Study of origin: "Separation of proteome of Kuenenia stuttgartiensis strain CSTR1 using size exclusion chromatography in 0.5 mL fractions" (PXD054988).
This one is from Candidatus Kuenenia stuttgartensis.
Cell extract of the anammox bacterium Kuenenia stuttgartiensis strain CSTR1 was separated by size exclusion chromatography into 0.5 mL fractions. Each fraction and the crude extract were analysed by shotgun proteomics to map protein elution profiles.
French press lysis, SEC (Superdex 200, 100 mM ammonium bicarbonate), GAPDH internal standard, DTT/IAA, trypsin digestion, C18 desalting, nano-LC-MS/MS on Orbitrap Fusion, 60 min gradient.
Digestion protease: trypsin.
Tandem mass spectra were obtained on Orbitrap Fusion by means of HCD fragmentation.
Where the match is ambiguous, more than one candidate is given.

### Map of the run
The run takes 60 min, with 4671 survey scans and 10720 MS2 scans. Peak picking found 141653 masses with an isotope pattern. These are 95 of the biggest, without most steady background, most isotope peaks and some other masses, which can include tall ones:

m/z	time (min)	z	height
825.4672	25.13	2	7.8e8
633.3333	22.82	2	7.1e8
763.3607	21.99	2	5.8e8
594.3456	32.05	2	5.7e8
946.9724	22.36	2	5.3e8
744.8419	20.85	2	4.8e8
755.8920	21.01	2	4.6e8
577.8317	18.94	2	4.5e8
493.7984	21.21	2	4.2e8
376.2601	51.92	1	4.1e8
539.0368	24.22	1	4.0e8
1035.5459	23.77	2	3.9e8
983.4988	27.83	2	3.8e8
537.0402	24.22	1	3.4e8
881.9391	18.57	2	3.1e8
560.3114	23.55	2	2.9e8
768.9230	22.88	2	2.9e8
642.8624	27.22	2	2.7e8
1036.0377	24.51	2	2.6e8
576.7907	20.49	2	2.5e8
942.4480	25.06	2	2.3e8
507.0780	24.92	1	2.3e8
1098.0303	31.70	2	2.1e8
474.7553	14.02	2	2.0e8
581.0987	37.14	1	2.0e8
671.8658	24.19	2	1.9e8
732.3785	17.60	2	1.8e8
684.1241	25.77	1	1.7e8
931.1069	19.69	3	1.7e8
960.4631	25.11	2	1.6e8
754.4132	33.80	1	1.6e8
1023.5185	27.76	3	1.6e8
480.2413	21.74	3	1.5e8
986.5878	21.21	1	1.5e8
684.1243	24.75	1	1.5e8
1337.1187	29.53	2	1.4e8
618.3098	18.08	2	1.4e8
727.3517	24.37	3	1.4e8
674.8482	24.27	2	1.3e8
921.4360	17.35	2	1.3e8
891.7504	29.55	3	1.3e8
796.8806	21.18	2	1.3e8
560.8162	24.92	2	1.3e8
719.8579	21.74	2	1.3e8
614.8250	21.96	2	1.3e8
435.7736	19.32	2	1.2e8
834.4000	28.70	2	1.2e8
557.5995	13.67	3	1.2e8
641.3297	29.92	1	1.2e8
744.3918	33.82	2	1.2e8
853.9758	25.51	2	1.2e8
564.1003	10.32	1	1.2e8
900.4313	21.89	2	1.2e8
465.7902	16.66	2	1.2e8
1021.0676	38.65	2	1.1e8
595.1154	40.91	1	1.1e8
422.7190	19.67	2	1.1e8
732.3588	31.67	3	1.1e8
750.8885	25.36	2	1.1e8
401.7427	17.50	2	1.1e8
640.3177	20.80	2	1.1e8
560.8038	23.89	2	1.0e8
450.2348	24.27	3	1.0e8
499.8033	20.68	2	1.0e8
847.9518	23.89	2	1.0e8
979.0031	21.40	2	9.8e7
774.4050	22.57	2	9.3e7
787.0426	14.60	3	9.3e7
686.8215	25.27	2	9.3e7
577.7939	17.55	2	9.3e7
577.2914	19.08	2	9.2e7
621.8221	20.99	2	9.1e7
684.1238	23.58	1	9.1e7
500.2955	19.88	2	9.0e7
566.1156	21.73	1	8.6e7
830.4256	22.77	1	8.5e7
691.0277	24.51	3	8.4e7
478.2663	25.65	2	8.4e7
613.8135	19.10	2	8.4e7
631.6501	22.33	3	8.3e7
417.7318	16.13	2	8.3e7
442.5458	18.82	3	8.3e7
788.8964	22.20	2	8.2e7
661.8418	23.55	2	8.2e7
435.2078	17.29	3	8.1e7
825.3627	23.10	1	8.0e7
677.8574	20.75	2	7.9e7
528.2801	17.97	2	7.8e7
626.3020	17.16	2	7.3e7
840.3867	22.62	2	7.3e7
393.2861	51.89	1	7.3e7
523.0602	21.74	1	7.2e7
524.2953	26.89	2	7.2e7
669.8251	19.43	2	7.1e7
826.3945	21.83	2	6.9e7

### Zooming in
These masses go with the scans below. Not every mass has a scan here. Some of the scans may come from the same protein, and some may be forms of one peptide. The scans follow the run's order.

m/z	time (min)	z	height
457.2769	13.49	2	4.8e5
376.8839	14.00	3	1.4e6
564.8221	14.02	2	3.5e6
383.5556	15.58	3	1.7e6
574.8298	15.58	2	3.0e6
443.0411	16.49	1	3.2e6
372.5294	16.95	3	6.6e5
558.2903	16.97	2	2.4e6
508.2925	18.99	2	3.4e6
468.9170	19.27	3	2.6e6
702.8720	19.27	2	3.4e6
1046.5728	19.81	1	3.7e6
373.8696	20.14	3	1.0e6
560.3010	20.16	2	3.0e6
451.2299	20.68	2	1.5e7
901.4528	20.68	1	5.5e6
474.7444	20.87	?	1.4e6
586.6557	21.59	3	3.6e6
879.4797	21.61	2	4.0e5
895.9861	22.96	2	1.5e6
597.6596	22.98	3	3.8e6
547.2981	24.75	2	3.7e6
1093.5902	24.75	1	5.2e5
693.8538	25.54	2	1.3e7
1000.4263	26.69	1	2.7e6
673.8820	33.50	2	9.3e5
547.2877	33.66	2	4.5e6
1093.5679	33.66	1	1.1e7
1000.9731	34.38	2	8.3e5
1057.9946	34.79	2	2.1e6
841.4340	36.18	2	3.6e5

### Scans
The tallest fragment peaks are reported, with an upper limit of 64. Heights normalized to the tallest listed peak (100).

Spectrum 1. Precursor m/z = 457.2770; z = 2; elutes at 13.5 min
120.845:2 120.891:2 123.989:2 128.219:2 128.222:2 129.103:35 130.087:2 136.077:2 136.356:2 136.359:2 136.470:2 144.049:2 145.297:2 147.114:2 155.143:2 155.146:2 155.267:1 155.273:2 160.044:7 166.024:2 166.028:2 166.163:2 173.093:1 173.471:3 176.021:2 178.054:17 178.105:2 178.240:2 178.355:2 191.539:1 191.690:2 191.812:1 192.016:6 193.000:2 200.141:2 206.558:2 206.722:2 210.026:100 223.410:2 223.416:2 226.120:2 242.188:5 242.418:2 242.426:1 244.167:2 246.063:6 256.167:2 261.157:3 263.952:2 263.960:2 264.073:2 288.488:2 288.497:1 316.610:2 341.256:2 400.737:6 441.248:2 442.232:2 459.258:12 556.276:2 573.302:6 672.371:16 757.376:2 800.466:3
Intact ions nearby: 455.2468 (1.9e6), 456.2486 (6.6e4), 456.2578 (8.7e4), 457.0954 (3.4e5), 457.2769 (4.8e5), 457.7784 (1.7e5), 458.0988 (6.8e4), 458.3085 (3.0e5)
Assignments: y1 +K (147.114), y2 +N (261.157), y4 +PT (459.258), y5 +N (573.302), y6 +V (672.371), y7 +K (800.466), y7++ (400.737), b2 +LK (242.188), b3 +V (341.256), y1-H2O (129.103), y1-NH3 (130.087), y4-H2O (441.248), y4-NH3 (442.232), y5-NH3 (556.276)
Interpretation: LKVNPTNK
Probability: 99%
Protein: Cation-specific pore-forming outer membrane protein (OMP) (KsCSTR_06200, A0A6G7GL03, Kuenenia stuttgartiensis)

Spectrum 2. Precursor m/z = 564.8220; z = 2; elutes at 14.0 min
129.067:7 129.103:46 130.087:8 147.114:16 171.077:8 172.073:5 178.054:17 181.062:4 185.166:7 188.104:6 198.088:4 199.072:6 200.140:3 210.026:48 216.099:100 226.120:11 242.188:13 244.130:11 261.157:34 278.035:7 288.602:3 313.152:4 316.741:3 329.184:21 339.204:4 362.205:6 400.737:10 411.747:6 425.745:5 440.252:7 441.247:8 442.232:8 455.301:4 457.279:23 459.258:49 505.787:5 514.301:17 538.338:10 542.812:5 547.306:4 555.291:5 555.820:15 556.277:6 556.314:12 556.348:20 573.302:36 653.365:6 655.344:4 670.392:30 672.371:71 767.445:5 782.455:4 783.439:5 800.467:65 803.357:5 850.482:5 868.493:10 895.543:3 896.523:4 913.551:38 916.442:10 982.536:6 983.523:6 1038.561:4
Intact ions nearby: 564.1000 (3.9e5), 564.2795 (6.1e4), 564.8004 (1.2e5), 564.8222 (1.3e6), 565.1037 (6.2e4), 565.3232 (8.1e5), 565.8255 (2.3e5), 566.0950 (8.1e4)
Against scan 1, the neutral mass is about 215.09 Da heavier. The peaks in common include that scan's y1, y2, y4, y5, y6, y7 and y7++. Moved by the same mass: scan 1's b2 to 457.279 (b4 here), b3 to 556.348 (b5 here).
Assignments: y1 +K (147.114), y2 +N (261.157), y3 +T (362.205), y4 +P (459.258), y5 +N (573.302), y6 +V (672.371), y7 +K (800.467), y7++ (400.737), y8 +L (913.551), y9++ +N (514.301), b2 +TN (216.099), b3 +L (329.184), b4 +K (457.279), b5 +V (556.348), b6 +N (670.392), b7 +P (767.445), b8 +T (868.493), b9 +N (982.536), y1-H2O (129.103), y1-NH3 (130.087), y2-NH3 (244.130), y4-H2O (441.247), y4-NH3 (442.232), y5-H2O (555.291), y5-NH3 (556.277), y6-NH3 (655.344), y7-H2O (782.455), y7-NH3 (783.439), y8-H2O (895.543), y8-NH3 (896.523), y9-NH3++ (505.787), b2-H2O (198.088), b2-NH3 (199.072), b4-NH3 (440.252), b5-H2O (538.338), b6-NH3 (653.365), b8-H2O (850.482), b8-H2O++ (425.745), a2 (188.104), precursor-H2O++ (555.820), precursor-NH3++ (556.314), internal-LK (242.188), internal-NPT (313.152), internal-NLKV (455.301)
Interpretation: TNLKVNPTNK
Probability: 99%
Protein: Cation-specific pore-forming outer membrane protein (OMP) (KsCSTR_06200, A0A6G7GL03, Kuenenia stuttgartiensis)

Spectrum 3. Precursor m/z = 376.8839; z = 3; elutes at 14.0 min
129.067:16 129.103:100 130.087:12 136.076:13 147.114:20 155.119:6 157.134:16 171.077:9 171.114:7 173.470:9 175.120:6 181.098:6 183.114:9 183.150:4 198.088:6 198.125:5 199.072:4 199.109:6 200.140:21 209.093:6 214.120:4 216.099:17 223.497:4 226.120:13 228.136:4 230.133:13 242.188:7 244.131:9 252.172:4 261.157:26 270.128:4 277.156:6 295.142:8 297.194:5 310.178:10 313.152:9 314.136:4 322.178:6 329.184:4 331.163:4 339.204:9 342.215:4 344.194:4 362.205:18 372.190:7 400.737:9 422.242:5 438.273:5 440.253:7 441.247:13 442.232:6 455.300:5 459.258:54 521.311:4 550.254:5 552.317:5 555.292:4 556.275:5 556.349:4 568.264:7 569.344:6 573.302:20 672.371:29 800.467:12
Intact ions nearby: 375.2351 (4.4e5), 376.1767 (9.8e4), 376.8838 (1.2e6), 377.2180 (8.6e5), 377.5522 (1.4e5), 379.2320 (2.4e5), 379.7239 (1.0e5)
The same neutral mass as scan 2, in a different charge state and at about the same time. The peaks in common include that scan's y1, y2, y3, y4, y5, y6, y7 and y7++.
Assignments: y1 +K (147.114), y2 +N (261.157), y3 +T (362.205), y4 +P (459.258), y4++ (230.133), y5 +N (573.302), y6 +V (672.371), y7 +K (800.467), y7++ (400.737), b2 +TN (216.099), b3 +L (329.184), b5 +KV (556.349), y1-H2O (129.103), y1-NH3 (130.087), y2-NH3 (244.131), y3-H2O (344.194), y4-H2O (441.247), y4-NH3 (442.232), y5-H2O (555.292), y5-NH3 (556.275), b2-H2O (198.088), b2-NH3 (199.072), b4-NH3 (440.253), internal-PT-CO (171.114), internal-PT-H2O (181.098), internal-PT (199.109), internal-NL-CO (200.140), internal-VN (214.120), internal-NL (228.136), internal-LK (242.188), internal-NPT-H2O (295.142), internal-NPT (313.152), internal-KVN (342.215), internal-NLKV (455.300)
Interpretation: TNLKVNPTNK
Probability: 99%
Protein: Cation-specific pore-forming outer membrane protein (OMP) (KsCSTR_06200, A0A6G7GL03, Kuenenia stuttgartiensis)

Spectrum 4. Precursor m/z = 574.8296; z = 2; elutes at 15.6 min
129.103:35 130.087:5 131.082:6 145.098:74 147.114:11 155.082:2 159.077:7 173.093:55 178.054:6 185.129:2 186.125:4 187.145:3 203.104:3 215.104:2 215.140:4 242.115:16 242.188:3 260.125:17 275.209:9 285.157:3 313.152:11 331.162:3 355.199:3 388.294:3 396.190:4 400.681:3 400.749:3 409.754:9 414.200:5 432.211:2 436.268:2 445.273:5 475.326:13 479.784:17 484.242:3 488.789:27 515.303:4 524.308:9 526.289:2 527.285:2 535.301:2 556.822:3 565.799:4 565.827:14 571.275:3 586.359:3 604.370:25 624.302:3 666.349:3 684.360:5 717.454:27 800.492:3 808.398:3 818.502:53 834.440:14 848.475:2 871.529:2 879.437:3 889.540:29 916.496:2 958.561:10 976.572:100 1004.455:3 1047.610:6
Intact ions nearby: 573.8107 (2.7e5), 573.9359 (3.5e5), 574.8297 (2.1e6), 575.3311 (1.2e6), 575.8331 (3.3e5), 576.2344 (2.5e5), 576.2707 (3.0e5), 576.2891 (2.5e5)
Assignments: y1 +K (147.114), y2 +K (275.209), y3 +L (388.294), y4 +S (475.326), y5 +E (604.370), y6 +I (717.454), y7 +T (818.502), y7++ (409.754), y8 +A (889.540), y8++ (445.273), y9 +S (976.572), y9++ (488.789), y10 +A (1047.610), y10++ (524.308), b2 +TA (173.093), b3 +S (260.125), b4 +A (331.162), b5 +T (432.211), y1-H2O (129.103), y1-NH3 (130.087), y5-H2O (586.359), y7-H2O (800.492), y7-H2O++ (400.749), y8-H2O (871.529), y8-H2O++ (436.268), y9-H2O (958.561), y9-H2O++ (479.784), y10-H2O++ (515.303), b2-H2O (155.082), b3-H2O (242.115), b4-H2O (313.152), b5-H2O (414.200), b6-H2O (527.285), a2 (145.098), precursor-H2O++ (565.827), internal-AS-CO (131.082), internal-AS (159.077), internal-TI-CO (187.145), internal-TI (215.140), internal-LK (242.188)
Interpretation: TASATIESLKK
Probability: 99%
Protein: Exonuclease SbcC (KsCSTR_31370, Q1Q501, Kuenenia stuttgartiensis)

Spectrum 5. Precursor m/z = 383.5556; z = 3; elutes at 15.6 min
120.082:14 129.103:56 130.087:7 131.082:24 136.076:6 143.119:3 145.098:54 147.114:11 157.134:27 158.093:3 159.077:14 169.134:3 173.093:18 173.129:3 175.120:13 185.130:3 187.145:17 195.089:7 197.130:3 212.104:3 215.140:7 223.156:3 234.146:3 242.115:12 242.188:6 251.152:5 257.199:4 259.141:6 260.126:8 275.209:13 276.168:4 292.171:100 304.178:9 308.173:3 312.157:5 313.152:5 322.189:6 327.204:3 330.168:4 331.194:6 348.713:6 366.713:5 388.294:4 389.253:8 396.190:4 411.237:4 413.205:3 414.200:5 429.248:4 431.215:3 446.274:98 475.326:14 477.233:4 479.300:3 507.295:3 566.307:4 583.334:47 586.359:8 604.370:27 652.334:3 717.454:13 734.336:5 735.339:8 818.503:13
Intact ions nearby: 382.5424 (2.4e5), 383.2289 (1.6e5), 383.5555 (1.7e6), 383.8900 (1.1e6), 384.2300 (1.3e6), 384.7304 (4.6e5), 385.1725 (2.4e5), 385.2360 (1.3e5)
Same neutral mass as scan 4, at another charge and at about the same time. Shared peaks include scan 4's b3, y1, y2, y3, y4, y5, y6 and y7.
Assignments: y1 +K (147.114), y2 +K (275.209), y3 +L (388.294), y4 +S (475.326), y5 +E (604.370), y6 +I (717.454), y7 +T (818.503), b2 +TA (173.093), b3 +S (260.126), y1-H2O (129.103), y1-NH3 (130.087), y2-H2O (257.199), y5-H2O (586.359), b3-H2O (242.115), b4-H2O (313.152), b5-H2O (414.200), a2 (145.098), internal-IES-H2O (312.157), internal-IES (330.168), internal-TIES (431.215)
Interpretation: TASATIESLKK
Probability: 99%
Protein: Exonuclease SbcC (KsCSTR_31370, Q1Q501, Kuenenia stuttgartiensis)
Further peaks fit a co-eluting peptide: ALHGLTR, charge 2, m/z 384.23; its peaks: y1 (175.120), b2 (185.130), y2 (276.168), b3 (322.189), y3 (389.253), y4 (446.274), y5 (583.334)

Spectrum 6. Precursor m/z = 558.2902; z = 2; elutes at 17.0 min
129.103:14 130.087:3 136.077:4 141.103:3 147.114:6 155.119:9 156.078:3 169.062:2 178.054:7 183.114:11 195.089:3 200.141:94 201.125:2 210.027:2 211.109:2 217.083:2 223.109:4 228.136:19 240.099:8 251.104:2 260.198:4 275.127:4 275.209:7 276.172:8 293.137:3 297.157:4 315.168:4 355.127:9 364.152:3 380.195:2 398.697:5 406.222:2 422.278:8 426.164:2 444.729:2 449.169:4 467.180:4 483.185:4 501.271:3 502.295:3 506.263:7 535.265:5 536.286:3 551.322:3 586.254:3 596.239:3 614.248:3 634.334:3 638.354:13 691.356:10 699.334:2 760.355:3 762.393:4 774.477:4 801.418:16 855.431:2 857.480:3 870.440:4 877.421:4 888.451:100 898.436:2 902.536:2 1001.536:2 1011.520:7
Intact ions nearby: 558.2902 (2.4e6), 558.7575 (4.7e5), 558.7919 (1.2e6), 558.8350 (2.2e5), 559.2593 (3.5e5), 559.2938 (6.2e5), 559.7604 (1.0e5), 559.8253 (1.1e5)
Assignments: y1 +K (147.114), y2 +K (275.209), y3 +F (422.278), y4 +E (551.322), y5 +S (638.354), y6 +Y (801.418), y7 +S (888.451), y7++ (444.729), y8 +I (1001.536), y8++ (501.271), b2 +NI (228.136), b3 +S (315.168), y1-H2O (129.103), y1-NH3 (130.087), y7-H2O (870.440), b2-NH3 (211.109), b3-H2O (297.157), a2 (200.141), internal-IS-H2O (183.114), internal-IS (201.125), internal-SE (217.083), internal-SY-CO (223.109), internal-SY (251.104), internal-FK (276.172), internal-SEF (364.152), internal-SYSE (467.180), Imm-Y (136.077)
Interpretation: NISYSEFKK
Probability: 99%
Protein: ATP-dependent zinc metalloprotease FtsH (ftsH, Q1PZ31, Kuenenia stuttgartiensis)

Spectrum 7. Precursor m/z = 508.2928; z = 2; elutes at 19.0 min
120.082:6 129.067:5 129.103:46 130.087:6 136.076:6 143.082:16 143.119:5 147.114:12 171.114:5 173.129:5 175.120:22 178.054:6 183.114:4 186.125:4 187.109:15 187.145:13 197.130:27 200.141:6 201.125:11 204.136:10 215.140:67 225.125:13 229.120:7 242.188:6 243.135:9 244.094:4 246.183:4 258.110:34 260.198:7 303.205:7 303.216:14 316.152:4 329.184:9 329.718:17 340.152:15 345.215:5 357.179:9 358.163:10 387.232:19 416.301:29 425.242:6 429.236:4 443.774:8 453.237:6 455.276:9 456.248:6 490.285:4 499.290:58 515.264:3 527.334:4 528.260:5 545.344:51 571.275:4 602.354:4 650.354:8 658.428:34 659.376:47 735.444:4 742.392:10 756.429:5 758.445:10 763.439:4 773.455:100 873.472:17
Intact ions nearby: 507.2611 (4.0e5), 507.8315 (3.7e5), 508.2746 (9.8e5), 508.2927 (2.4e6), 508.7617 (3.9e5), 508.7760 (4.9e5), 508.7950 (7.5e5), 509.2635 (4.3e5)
Assignments: y1 +R (175.120), y2 +K (303.216), y3 +I (416.301), y4 +E (545.344), y5 +L (658.428), y5++ (329.718), y6 +D (773.455), y6++ (387.232), y7++ +I (443.774), b2 +EI (243.135), b3 +D (358.163), y4-H2O (527.334), y6-NH3 (756.429), b2-H2O (225.125), b3-H2O (340.152), b4-H2O (453.237), a2 (215.140), precursor-H2O++ (499.290), internal-ID-CO (201.125), internal-ID (229.120), internal-IK (242.188)
Interpretation: EIDLEIKR
Probability: 99%
Protein: ATP-dependent zinc metalloprotease FtsH (ftsH, Q1PZ31, Kuenenia stuttgartiensis)
Further peaks fit a co-eluting peptide: AADVGADLVGK, charge 2, m/z 508.28; its peaks: b2 (143.082), y1 (147.114), y2 (204.136), b3 (258.110), y3 (303.205), b4 (357.179), y6 (602.354), y7 (659.376), y8 (758.445), y9 (873.472)

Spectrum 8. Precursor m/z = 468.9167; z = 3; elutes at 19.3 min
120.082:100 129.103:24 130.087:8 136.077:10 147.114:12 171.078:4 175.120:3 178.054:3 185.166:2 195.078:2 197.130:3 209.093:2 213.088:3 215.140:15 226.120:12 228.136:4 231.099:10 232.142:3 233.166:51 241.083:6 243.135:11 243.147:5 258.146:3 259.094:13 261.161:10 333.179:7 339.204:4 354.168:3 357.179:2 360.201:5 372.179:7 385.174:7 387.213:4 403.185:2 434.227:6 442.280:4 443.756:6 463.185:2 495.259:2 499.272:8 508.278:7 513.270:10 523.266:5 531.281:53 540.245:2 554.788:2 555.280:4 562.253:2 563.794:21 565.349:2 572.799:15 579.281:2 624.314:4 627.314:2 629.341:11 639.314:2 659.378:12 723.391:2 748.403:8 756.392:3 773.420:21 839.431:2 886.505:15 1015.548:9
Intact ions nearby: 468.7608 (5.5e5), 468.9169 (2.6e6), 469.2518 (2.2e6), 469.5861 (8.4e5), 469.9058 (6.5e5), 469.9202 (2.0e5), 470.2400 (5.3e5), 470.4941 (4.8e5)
Assignments: y1 +K (147.114), y3 +GE (333.179), y4 +T (434.227), y5 +P (531.281), y6 +K (659.378), y7 +N (773.420), y7++ (387.213), y8 +L (886.505), y8++ (443.756), y9 +E (1015.548), y9++ (508.278), y10++ +E (572.799), y11++ +L (629.341), b2 +FL (261.161), y1-H2O (129.103), y1-NH3 (130.087), y2-H2O (258.146), y5-H2O (513.270), y7-NH3 (756.392), y9-H2O++ (499.272), y10-H2O++ (563.794), a2 (233.166), internal-LE-CO (215.140), internal-LN (228.136), internal-EE-CO (231.099), internal-EE-H2O (241.083), internal-LE (243.135), internal-NK (243.147), internal-EE (259.094), internal-LEE-H2O (354.168), internal-ELN (357.179), internal-LEE (372.179), internal-PTGE (385.174), Imm-F (120.082)
Interpretation: FLEELNKPTGEK
Probability: 99%
Protein: ATP-dependent zinc metalloprotease FtsH (ftsH, Q1PZ31, Kuenenia stuttgartiensis)

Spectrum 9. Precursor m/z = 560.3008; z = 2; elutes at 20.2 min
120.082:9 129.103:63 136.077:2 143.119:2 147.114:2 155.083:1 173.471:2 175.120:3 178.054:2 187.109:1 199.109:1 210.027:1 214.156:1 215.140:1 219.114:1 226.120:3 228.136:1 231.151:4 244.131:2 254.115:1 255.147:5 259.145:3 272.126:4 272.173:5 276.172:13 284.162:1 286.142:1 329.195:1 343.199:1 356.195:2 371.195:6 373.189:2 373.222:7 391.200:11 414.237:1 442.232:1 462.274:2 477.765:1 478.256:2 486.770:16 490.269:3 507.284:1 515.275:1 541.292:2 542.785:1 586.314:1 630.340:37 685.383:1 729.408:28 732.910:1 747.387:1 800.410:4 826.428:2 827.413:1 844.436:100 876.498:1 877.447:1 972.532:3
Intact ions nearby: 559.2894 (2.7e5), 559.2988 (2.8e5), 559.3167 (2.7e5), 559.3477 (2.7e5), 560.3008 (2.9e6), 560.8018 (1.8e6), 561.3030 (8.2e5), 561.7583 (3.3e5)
Assignments: y1 +R (175.120), y2 +P (272.173), y3 +T (373.222), y5 +AW (630.340), y6 +V (729.408), y7 +D (844.436), y8 +K (972.532), y8++ (486.770), b2 +FK (276.172), b3 +D (391.200), b4 +V (490.269), b6 +AW (747.387), y2-NH3 (255.147), y3-NH3 (356.195), y4-H2O (541.292), y7-H2O (826.428), y7-NH3 (827.413), y8-H2O++ (477.765), y8-NH3++ (478.256), b2-NH3 (259.145), b3-H2O (373.189), a4 (462.274), internal-TP (199.109), internal-KD (244.131), internal-DVA (286.142), internal-KDV (343.199), internal-KDVA (414.237), Imm-F (120.082)
Interpretation: FKDVAWTPR
Probability: 99%
Protein: Cation-specific pore-forming outer membrane protein (OMP) (KsCSTR_06200, A0A6G7GL03, Kuenenia stuttgartiensis)

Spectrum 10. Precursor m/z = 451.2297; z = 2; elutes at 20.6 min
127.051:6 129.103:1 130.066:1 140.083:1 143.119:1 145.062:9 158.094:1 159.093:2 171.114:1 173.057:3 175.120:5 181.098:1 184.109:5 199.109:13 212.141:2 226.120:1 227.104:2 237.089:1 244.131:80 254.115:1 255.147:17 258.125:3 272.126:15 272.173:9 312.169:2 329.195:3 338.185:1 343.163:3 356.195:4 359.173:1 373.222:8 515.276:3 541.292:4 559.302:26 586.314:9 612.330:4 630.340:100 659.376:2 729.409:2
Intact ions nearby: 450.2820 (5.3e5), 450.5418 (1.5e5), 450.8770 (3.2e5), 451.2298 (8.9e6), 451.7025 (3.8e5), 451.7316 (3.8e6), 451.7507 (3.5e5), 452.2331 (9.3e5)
Relative to scan 9, this peptide measures about 218.14 Da lighter. Shared peaks include scan 9's y1, y2, y3, y5 and y6. Shifted by that mass: scan 9's b3 to 173.057 (b1 here), b4 to 272.126 (b2 here).
Assignments: y1 +R (175.120), y2 +P (272.173), y3 +T (373.222), y4 +W (559.302), y5 +A (630.340), y6 +V (729.409), b1 +[Carbamidomethyl]-D (173.057), b2 +V (272.126), b3 +A (343.163), y1-NH3 (158.094), y2-NH3 (255.147), y3-NH3 (356.195), y4-H2O (541.292), y5-H2O (612.330), b2-H2O (254.115), a1 (145.062), a2 (244.131), internal-VA-CO (143.119), internal-VA (171.114), internal-TP-H2O (181.098), internal-TP (199.109), internal-AW (258.125), internal-AWT (359.173), Imm-W (159.093)
Interpretation: [Carbamidomethyl]-DVAWTPR
Probability: 85%
Protein: Cation-specific pore-forming outer membrane protein (OMP) (KsCSTR_06200, A0A6G7GL03, Kuenenia stuttgartiensis)

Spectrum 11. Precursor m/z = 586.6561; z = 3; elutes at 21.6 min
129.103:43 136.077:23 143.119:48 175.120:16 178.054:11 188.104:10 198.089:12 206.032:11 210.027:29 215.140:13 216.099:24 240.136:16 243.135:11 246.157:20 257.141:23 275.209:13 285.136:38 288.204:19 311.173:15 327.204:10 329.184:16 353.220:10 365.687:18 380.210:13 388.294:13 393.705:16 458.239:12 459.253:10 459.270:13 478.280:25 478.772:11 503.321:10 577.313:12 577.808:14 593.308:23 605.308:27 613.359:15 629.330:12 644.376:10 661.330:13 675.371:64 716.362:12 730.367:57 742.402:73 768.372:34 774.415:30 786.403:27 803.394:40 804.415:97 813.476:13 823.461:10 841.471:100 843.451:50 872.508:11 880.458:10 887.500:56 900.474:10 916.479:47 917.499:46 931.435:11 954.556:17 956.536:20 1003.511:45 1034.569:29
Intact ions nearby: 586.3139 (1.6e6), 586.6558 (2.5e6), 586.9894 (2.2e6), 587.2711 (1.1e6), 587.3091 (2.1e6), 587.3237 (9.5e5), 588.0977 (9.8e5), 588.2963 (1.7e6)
Assignments: y2 +KK (275.209), y3 +L (388.294), y4 +D (503.321), y6 +GD (675.371), y7 +E (804.415), y8 +I (917.499), y8++ (459.253), b5 (613.359), b6 +E (742.402), b7 +V (841.471), b8 +I (954.556), y1-H2O (129.103), y6-H2O++ (329.184), y7-H2O (786.403), y7-H2O++ (393.705), y8-NH3 (900.474), b7-H2O (823.461), a7 (813.476)
Interpretation: KLIEEEVIEGDDLKK
Probability: 99%
Protein: ATP-dependent zinc metalloprotease FtsH (ftsH, Q1PZ31, Kuenenia stuttgartiensis)
Further peaks fit a co-eluting peptide: HFILSDAVNR, charge 2, m/z 586.32; its peaks: y1 (175.120), b2 (285.136), y4 (459.270), y6 (661.330), y7 (774.415), y8 (887.500), y9 (1034.569)

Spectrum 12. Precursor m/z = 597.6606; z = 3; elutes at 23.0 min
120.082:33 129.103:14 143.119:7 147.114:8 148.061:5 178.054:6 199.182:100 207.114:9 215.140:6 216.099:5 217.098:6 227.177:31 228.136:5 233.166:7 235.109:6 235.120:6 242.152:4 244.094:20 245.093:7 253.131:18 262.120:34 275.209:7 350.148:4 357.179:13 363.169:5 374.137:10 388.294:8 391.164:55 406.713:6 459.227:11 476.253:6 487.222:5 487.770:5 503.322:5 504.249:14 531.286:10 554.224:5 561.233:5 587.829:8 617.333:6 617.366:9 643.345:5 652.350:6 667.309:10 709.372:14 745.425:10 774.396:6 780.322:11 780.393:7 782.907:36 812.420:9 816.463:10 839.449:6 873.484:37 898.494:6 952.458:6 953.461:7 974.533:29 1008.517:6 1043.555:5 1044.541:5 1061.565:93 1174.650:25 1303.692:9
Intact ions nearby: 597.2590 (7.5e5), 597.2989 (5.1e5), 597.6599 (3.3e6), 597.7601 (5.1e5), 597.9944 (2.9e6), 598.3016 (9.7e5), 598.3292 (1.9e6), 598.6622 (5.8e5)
Assignments: y1 +K (147.114), y2 +K (275.209), y3 +L (388.294), y4 +D (503.322), y5 +N (617.366), y6 +Q (745.425), y7 +A (816.463), y8 +G (873.484), y9 +T (974.533), y9++ (487.770), y10 +S (1061.565), y10++ (531.286), y11 +I (1174.650), y11++ (587.829), y12 +E (1303.692), y12++ (652.350), y13++ +N (709.372), y14++ +F (782.907), y15++ +I (839.449), b2 +II (227.177), b5 +FNE (617.333), y1-H2O (129.103), y10-H2O (1043.555), y10-NH3 (1044.541), y12-H2O++ (643.345), y14-NH3++ (774.396), a2 (199.182), internal-NE-CO (216.099), internal-NE (244.094), internal-FN (262.120), internal-NEI (357.179), internal-FNE (391.164), internal-IFNE (504.249), Imm-F (120.082)
Interpretation: IIFNEISTGAQNDLKK
Probability: 99%
Protein: ATP-dependent zinc metalloprotease FtsH (ftsH, Q1PZ31, Kuenenia stuttgartiensis)

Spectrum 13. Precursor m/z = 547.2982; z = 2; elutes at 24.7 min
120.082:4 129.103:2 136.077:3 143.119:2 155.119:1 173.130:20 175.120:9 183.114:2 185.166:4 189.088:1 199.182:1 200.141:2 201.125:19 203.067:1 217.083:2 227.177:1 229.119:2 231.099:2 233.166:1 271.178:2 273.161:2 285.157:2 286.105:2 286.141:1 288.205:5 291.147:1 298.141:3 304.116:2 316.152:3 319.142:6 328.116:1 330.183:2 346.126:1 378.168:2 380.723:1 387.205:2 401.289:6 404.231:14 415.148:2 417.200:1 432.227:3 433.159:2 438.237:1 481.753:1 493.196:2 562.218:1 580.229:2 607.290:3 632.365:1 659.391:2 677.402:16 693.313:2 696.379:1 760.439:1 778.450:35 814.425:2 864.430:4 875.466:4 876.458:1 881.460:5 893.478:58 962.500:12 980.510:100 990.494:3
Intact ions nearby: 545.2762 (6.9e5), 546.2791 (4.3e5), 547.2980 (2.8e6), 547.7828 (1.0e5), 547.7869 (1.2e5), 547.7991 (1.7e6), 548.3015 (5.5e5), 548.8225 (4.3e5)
Assignments: y1 +R (175.120), y2 +L (288.205), y3 +I (401.289), y5 +EF (677.402), y6 +T (778.450), y7 +D (893.478), y8 +S (980.510), b2 +IS (201.125), b3 +D (316.152), b4 +T (417.200), b6 +EF (693.313), y2-NH3 (271.178), y5-H2O (659.391), y6-H2O (760.439), y6-H2O++ (380.723), y7-H2O (875.466), y7-NH3 (876.458), y7-H2O++ (438.237), y8-H2O (962.500), y8-H2O++ (481.753), b2-H2O (183.114), b3-H2O (298.141), a2 (173.130), internal-DT-CO (189.088), internal-IL-CO (199.182), internal-SD (203.067), internal-DT (217.083), internal-IL (227.177), internal-TE (231.099), internal-SDT-H2O (286.105), internal-SDT (304.116), internal-DTE-H2O (328.116), internal-DTE (346.126), internal-TEF (378.168), internal-SDTE (433.159), internal-DTEF (493.196), Imm-F (120.082)
Interpretation: ISDTEFILR
Probability: 99%
Protein: 4Fe-4S ferredoxin-type domain-containing protein (kustc1224, Q1PXM0, Kuenenia stuttgartiensis)

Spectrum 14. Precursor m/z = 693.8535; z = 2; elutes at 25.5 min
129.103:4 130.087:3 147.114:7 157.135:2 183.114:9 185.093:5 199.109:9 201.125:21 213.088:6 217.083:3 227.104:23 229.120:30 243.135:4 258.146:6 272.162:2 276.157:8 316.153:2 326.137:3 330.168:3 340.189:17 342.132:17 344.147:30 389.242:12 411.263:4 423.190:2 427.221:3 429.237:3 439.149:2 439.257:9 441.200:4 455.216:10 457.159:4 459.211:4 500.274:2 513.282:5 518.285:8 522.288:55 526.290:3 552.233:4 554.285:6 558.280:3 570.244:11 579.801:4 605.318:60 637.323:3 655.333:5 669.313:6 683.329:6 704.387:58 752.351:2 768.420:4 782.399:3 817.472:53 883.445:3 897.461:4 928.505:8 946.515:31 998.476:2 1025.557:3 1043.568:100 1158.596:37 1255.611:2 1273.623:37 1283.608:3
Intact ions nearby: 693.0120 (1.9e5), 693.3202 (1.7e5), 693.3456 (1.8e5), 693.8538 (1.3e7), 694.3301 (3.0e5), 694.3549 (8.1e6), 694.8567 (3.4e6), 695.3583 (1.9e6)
Assignments: y1 +K (147.114), y2 +E (276.157), y3 +L (389.242), y4 +E (518.285), y5 +S (605.318), y6 +V (704.387), y7 +L (817.472), y8 +E (946.515), y9 +P (1043.568), y9++ (522.288), y10 +D (1158.596), y10++ (579.801), y11 +D (1273.623), b2 +ID (229.120), b3 +D (344.147), b4 +P (441.200), b5 +E (570.244), b6 +L (683.329), b7 +V (782.399), b9 +SE (998.476), y1-H2O (129.103), y1-NH3 (130.087), y2-H2O (258.146), y4-H2O (500.274), y8-H2O (928.505), y9-H2O (1025.557), y9-H2O++ (513.282), y11-H2O (1255.611), b3-H2O (326.137), b4-H2O (423.190), b5-H2O (552.233), a2 (201.125), a3 (316.153), a6 (655.333), internal-DP-CO (185.093), internal-PE-CO (199.109), internal-DP (213.088), internal-SE (217.083), internal-PE (227.104), internal-EL (243.135), internal-SEL (330.168), internal-PEL (340.189), internal-DPE (342.132), internal-ELVS (429.237), internal-PELV (439.257), internal-DPEL (455.216), internal-DDPE (457.159), internal-SELE (459.211), internal-PELVS (526.290)
Interpretation: IDDPELVSELEK
Probability: 99%
Protein: ATP-dependent zinc metalloprotease FtsH (ftsH, Q1PZ31, Kuenenia stuttgartiensis)

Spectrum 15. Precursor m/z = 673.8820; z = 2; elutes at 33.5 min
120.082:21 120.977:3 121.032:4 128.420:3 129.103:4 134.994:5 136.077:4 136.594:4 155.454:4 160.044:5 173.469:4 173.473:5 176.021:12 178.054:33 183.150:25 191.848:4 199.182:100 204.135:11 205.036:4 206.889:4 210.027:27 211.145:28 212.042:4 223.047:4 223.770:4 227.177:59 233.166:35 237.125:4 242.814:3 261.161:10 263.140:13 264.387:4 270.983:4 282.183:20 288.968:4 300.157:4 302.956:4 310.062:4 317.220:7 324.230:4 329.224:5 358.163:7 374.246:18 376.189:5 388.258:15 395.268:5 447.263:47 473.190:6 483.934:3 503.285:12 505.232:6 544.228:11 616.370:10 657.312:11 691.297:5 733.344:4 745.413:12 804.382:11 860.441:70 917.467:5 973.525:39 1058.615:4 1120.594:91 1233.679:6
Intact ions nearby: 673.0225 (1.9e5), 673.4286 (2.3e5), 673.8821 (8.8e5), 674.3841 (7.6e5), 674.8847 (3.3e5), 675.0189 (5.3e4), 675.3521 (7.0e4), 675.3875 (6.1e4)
Assignments: y2 +GK (204.135), y3 +L (317.220), y4 +A (388.258), y5 +D (503.285), y6 +L (616.370), y7 +E (745.413), y8 +D (860.441), y9 +I (973.525), y10 +F (1120.594), y11 +I (1233.679), b2 +II (227.177), b3 +F (374.246), y1-H2O (129.103), a2 (199.182), internal-IF-CO (233.166), internal-IF (261.161), internal-LDA (300.157), internal-IDE (358.163), internal-FID (376.189), internal-DELD (473.190), internal-FIDE (505.232), Imm-F (120.082)
Interpretation: IIFIDELDALGK
Probability: 99%
Protein: ATP-dependent zinc metalloprotease FtsH (ftsH, Q1PZ31, Kuenenia stuttgartiensis)

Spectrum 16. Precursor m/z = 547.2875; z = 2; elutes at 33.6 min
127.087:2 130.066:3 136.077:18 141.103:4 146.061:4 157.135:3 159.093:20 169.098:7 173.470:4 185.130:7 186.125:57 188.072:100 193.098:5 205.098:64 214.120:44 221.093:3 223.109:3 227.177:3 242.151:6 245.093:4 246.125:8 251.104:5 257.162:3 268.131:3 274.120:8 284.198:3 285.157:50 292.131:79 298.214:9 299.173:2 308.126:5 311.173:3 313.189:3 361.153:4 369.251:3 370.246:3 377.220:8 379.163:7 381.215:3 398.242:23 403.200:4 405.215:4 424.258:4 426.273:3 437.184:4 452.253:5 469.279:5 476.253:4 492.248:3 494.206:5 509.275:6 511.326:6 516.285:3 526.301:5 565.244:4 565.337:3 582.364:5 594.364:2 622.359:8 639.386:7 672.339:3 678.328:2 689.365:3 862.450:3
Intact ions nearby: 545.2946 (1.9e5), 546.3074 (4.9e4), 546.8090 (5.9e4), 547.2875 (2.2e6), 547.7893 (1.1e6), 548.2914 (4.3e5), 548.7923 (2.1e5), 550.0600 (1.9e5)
Assignments: y1 +W (205.098), y2 +S (292.131), b2 +NV (214.120), b3 +A (285.157), b4 +I (398.242), b5 +L (511.326), b6 +A (582.364), b7 +G (639.386), y2-H2O (274.120), y3-H2O (437.184), y4-H2O (494.206), y5-H2O (565.244), y6-H2O (678.328), y8-H2O (862.450), b3-NH3 (268.131), b4-NH3 (381.215), b6-NH3 (565.337), b7-NH3 (622.359), a2 (186.125), a3 (257.162), a4 (370.246), internal-AI-CO (157.135), internal-AI (185.130), internal-GY-CO (193.098), internal-GY (221.093), internal-YS-CO (223.109), internal-IL (227.177), internal-LAG (242.151), internal-YS (251.104), internal-VAI (284.198), internal-AIL (298.214), internal-GYS (308.126), internal-AILA (369.251), internal-AGYS (379.163), internal-LAGY (405.215), Imm-Y (136.077), Imm-W (159.093)
Interpretation: NVAILAGYSW
Probability: 99%
Protein: Cation-specific pore-forming outer membrane protein (OMP) (KsCSTR_06200, A0A6G7GL03, Kuenenia stuttgartiensis)

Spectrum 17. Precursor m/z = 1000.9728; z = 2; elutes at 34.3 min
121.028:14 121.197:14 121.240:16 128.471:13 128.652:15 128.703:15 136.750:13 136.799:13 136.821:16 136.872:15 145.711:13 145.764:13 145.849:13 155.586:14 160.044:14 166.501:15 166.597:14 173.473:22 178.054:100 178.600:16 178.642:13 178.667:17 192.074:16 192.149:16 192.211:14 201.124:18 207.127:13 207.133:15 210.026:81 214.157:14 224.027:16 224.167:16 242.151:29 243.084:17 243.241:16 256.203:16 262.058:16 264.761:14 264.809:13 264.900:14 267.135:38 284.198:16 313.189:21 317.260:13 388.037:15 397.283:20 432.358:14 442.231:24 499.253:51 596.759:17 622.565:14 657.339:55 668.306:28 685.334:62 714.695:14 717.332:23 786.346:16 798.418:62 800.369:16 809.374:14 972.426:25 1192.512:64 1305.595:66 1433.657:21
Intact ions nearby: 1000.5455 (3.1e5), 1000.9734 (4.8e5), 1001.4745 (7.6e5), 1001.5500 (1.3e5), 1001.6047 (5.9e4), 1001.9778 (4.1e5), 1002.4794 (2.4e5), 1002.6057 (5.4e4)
Assignments: y2 +TF (267.135), b7 (786.346), b8 +W (972.426), b10 +GY (1192.512), b10++ (596.759), b11 +I (1305.595), b12 +Q (1433.657), b12++ (717.332), b14-H2O++ (809.374)
Interpretation: IGDFDTHWGYIQTTVTF
Probability: 85%
Protein: Cation-specific pore-forming outer membrane protein (OMP) (KsCSTR_06200, A0A6G7GL03, Kuenenia stuttgartiensis)

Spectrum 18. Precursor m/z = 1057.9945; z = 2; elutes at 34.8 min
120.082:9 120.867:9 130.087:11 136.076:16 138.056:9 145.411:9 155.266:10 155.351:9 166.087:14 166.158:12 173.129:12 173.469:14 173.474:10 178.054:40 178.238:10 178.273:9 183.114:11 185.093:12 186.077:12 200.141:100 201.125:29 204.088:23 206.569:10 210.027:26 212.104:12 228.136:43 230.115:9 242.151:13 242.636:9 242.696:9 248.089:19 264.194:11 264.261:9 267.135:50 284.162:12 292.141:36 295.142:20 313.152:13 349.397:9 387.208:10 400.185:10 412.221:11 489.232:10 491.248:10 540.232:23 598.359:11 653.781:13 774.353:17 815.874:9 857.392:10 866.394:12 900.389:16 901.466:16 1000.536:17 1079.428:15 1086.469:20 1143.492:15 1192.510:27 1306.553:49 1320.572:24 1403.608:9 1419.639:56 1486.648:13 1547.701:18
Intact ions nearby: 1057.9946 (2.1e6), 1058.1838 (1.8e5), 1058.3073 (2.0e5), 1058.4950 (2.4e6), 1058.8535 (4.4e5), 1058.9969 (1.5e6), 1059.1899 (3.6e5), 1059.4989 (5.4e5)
Compared with scan 17, this peptide measures about 114.04 Da heavier. Shared peaks include scan 17's y2. Moved by the same mass, divided by the ion's charge: scan 17's b7 to 900.389 (b8 here), b8 to 1086.469 (b9 here), b10 to 1306.553 (b11 here), b10++ to 653.781 (b11++ here), b11 to 1419.639 (b12 here).
Assignments: y1 +F (166.087), y2 +T (267.135), b2 +NI (228.136), b4 +GD (400.185), b8 (900.389), b9 +W (1086.469), b10 +G (1143.492), b11 +Y (1306.553), b11++ (653.781), b12 +I (1419.639), b13 +Q (1547.701), b13++ (774.353), b14-H2O++ (815.874), b15-H2O++ (866.394), a2 (200.141), internal-TV-CO (173.129), internal-TV-H2O (183.114), internal-TV (201.125), internal-QT-H2O (212.104), internal-QT (230.115), internal-IQ (242.151), Imm-F (120.082), Imm-Y (136.076)
Interpretation: NIGDFDTHWGYIQTTVTF
Probability: 99%
Protein: Cation-specific pore-forming outer membrane protein (OMP) (KsCSTR_06200, A0A6G7GL03, Kuenenia stuttgartiensis)

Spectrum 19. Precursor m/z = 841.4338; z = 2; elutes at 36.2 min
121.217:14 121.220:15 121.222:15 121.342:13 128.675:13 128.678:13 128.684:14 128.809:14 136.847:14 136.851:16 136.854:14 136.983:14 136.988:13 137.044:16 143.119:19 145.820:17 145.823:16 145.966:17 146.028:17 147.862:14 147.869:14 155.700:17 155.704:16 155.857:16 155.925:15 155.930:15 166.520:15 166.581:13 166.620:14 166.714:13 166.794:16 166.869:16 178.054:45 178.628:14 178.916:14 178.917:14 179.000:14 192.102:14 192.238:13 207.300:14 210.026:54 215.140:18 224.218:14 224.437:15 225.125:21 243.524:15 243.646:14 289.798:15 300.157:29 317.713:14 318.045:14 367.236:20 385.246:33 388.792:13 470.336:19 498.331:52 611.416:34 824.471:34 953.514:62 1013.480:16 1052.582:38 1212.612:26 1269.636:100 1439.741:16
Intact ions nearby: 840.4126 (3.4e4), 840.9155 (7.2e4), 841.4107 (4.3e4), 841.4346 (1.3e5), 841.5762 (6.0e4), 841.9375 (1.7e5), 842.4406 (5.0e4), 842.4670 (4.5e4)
Assignments: y6 (824.471), y7 +E (953.514), y8 +V (1052.582), y9 +C[Carbamidomethyl] (1212.612), y10 +G (1269.636), y12 +GI (1439.741), b3 +ELG (300.157), b2-H2O (225.125), a2 (215.140)
Interpretation: ELGIGC[Carbamidomethyl]VEFFELIR
Probability: 99%
Protein: Similar to NADH dehydrogenase I chain F (1st module) EC: 1.6.5.3 (NuoF, Q1PZQ6, Kuenenia stuttgartiensis)

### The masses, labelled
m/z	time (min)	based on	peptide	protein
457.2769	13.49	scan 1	LKVNPTNK	Cation-specific pore-forming outer membrane protein (OMP) (A0A6G7GL03)
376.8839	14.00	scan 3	TNLKVNPTNK	Cation-specific pore-forming outer membrane protein (OMP) (A0A6G7GL03)
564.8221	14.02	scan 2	TNLKVNPTNK	Cation-specific pore-forming outer membrane protein (OMP) (A0A6G7GL03)
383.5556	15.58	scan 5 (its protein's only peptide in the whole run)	TASATIESLKK	Exonuclease SbcC (Q1Q501) (rests on one peptide)
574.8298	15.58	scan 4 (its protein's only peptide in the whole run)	TASATIESLKK	Exonuclease SbcC (Q1Q501) (rests on one peptide)
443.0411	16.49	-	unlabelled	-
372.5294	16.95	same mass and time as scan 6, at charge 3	NISYSEFKK	ftsH
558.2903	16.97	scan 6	NISYSEFKK	ftsH
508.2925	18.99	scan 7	EIDLEIKR	ftsH
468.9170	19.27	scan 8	FLEELNKPTGEK	ftsH
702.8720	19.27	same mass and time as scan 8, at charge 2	FLEELNKPTGEK	ftsH
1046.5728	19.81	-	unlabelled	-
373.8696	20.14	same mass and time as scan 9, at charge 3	FKDVAWTPR	Cation-specific pore-forming outer membrane protein (OMP) (A0A6G7GL03)
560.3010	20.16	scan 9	FKDVAWTPR	Cation-specific pore-forming outer membrane protein (OMP) (A0A6G7GL03)
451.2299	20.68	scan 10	[Carbamidomethyl]-DVAWTPR	Cation-specific pore-forming outer membrane protein (OMP) (A0A6G7GL03)
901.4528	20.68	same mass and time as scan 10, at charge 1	[Carbamidomethyl]-DVAWTPR	Cation-specific pore-forming outer membrane protein (OMP) (A0A6G7GL03)
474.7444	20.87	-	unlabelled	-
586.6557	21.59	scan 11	KLIEEEVIEGDDLKK	ftsH
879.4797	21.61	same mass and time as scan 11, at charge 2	KLIEEEVIEGDDLKK	ftsH
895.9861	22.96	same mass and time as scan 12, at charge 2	IIFNEISTGAQNDLKK	ftsH
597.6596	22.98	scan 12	IIFNEISTGAQNDLKK	ftsH
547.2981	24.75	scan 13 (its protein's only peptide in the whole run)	ISDTEFILR	4Fe-4S ferredoxin-type domain-containing protein (Q1PXM0) (rests on one peptide)
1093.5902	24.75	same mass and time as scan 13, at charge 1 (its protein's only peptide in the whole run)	ISDTEFILR	4Fe-4S ferredoxin-type domain-containing protein (Q1PXM0) (rests on one peptide)
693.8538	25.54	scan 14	IDDPELVSELEK	ftsH
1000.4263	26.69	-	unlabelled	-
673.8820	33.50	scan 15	IIFIDELDALGK	ftsH
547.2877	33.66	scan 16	NVAILAGYSW	Cation-specific pore-forming outer membrane protein (OMP) (A0A6G7GL03)
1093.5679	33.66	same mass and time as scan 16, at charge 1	NVAILAGYSW	Cation-specific pore-forming outer membrane protein (OMP) (A0A6G7GL03)
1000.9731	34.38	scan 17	IGDFDTHWGYIQTTVTF	Cation-specific pore-forming outer membrane protein (OMP) (A0A6G7GL03)
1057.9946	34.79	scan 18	NIGDFDTHWGYIQTTVTF	Cation-specific pore-forming outer membrane protein (OMP) (A0A6G7GL03)
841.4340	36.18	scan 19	ELGIGC[Carbamidomethyl]VEFFELIR	NuoF

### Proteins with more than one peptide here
- Scans 1, 2, 3, 9, 10, 16, 17 and 18: 7 peptides of Cation-specific pore-forming outer membrane protein (OMP) (KsCSTR_06200, A0A6G7GL03, Kuenenia stuttgartiensis). These scans cover residues 396-404, 455-464, 520-529 and 539-556 of its 556 residues.
- Scans 6, 7, 8, 11, 12, 14 and 15: 7 peptides of ATP-dependent zinc metalloprotease FtsH (ftsH, Q1PZ31, Kuenenia stuttgartiensis). These scans cover residues 42-50, 89-100, 261-272, 493-508, 555-562 and 588-614 of its 620 residues.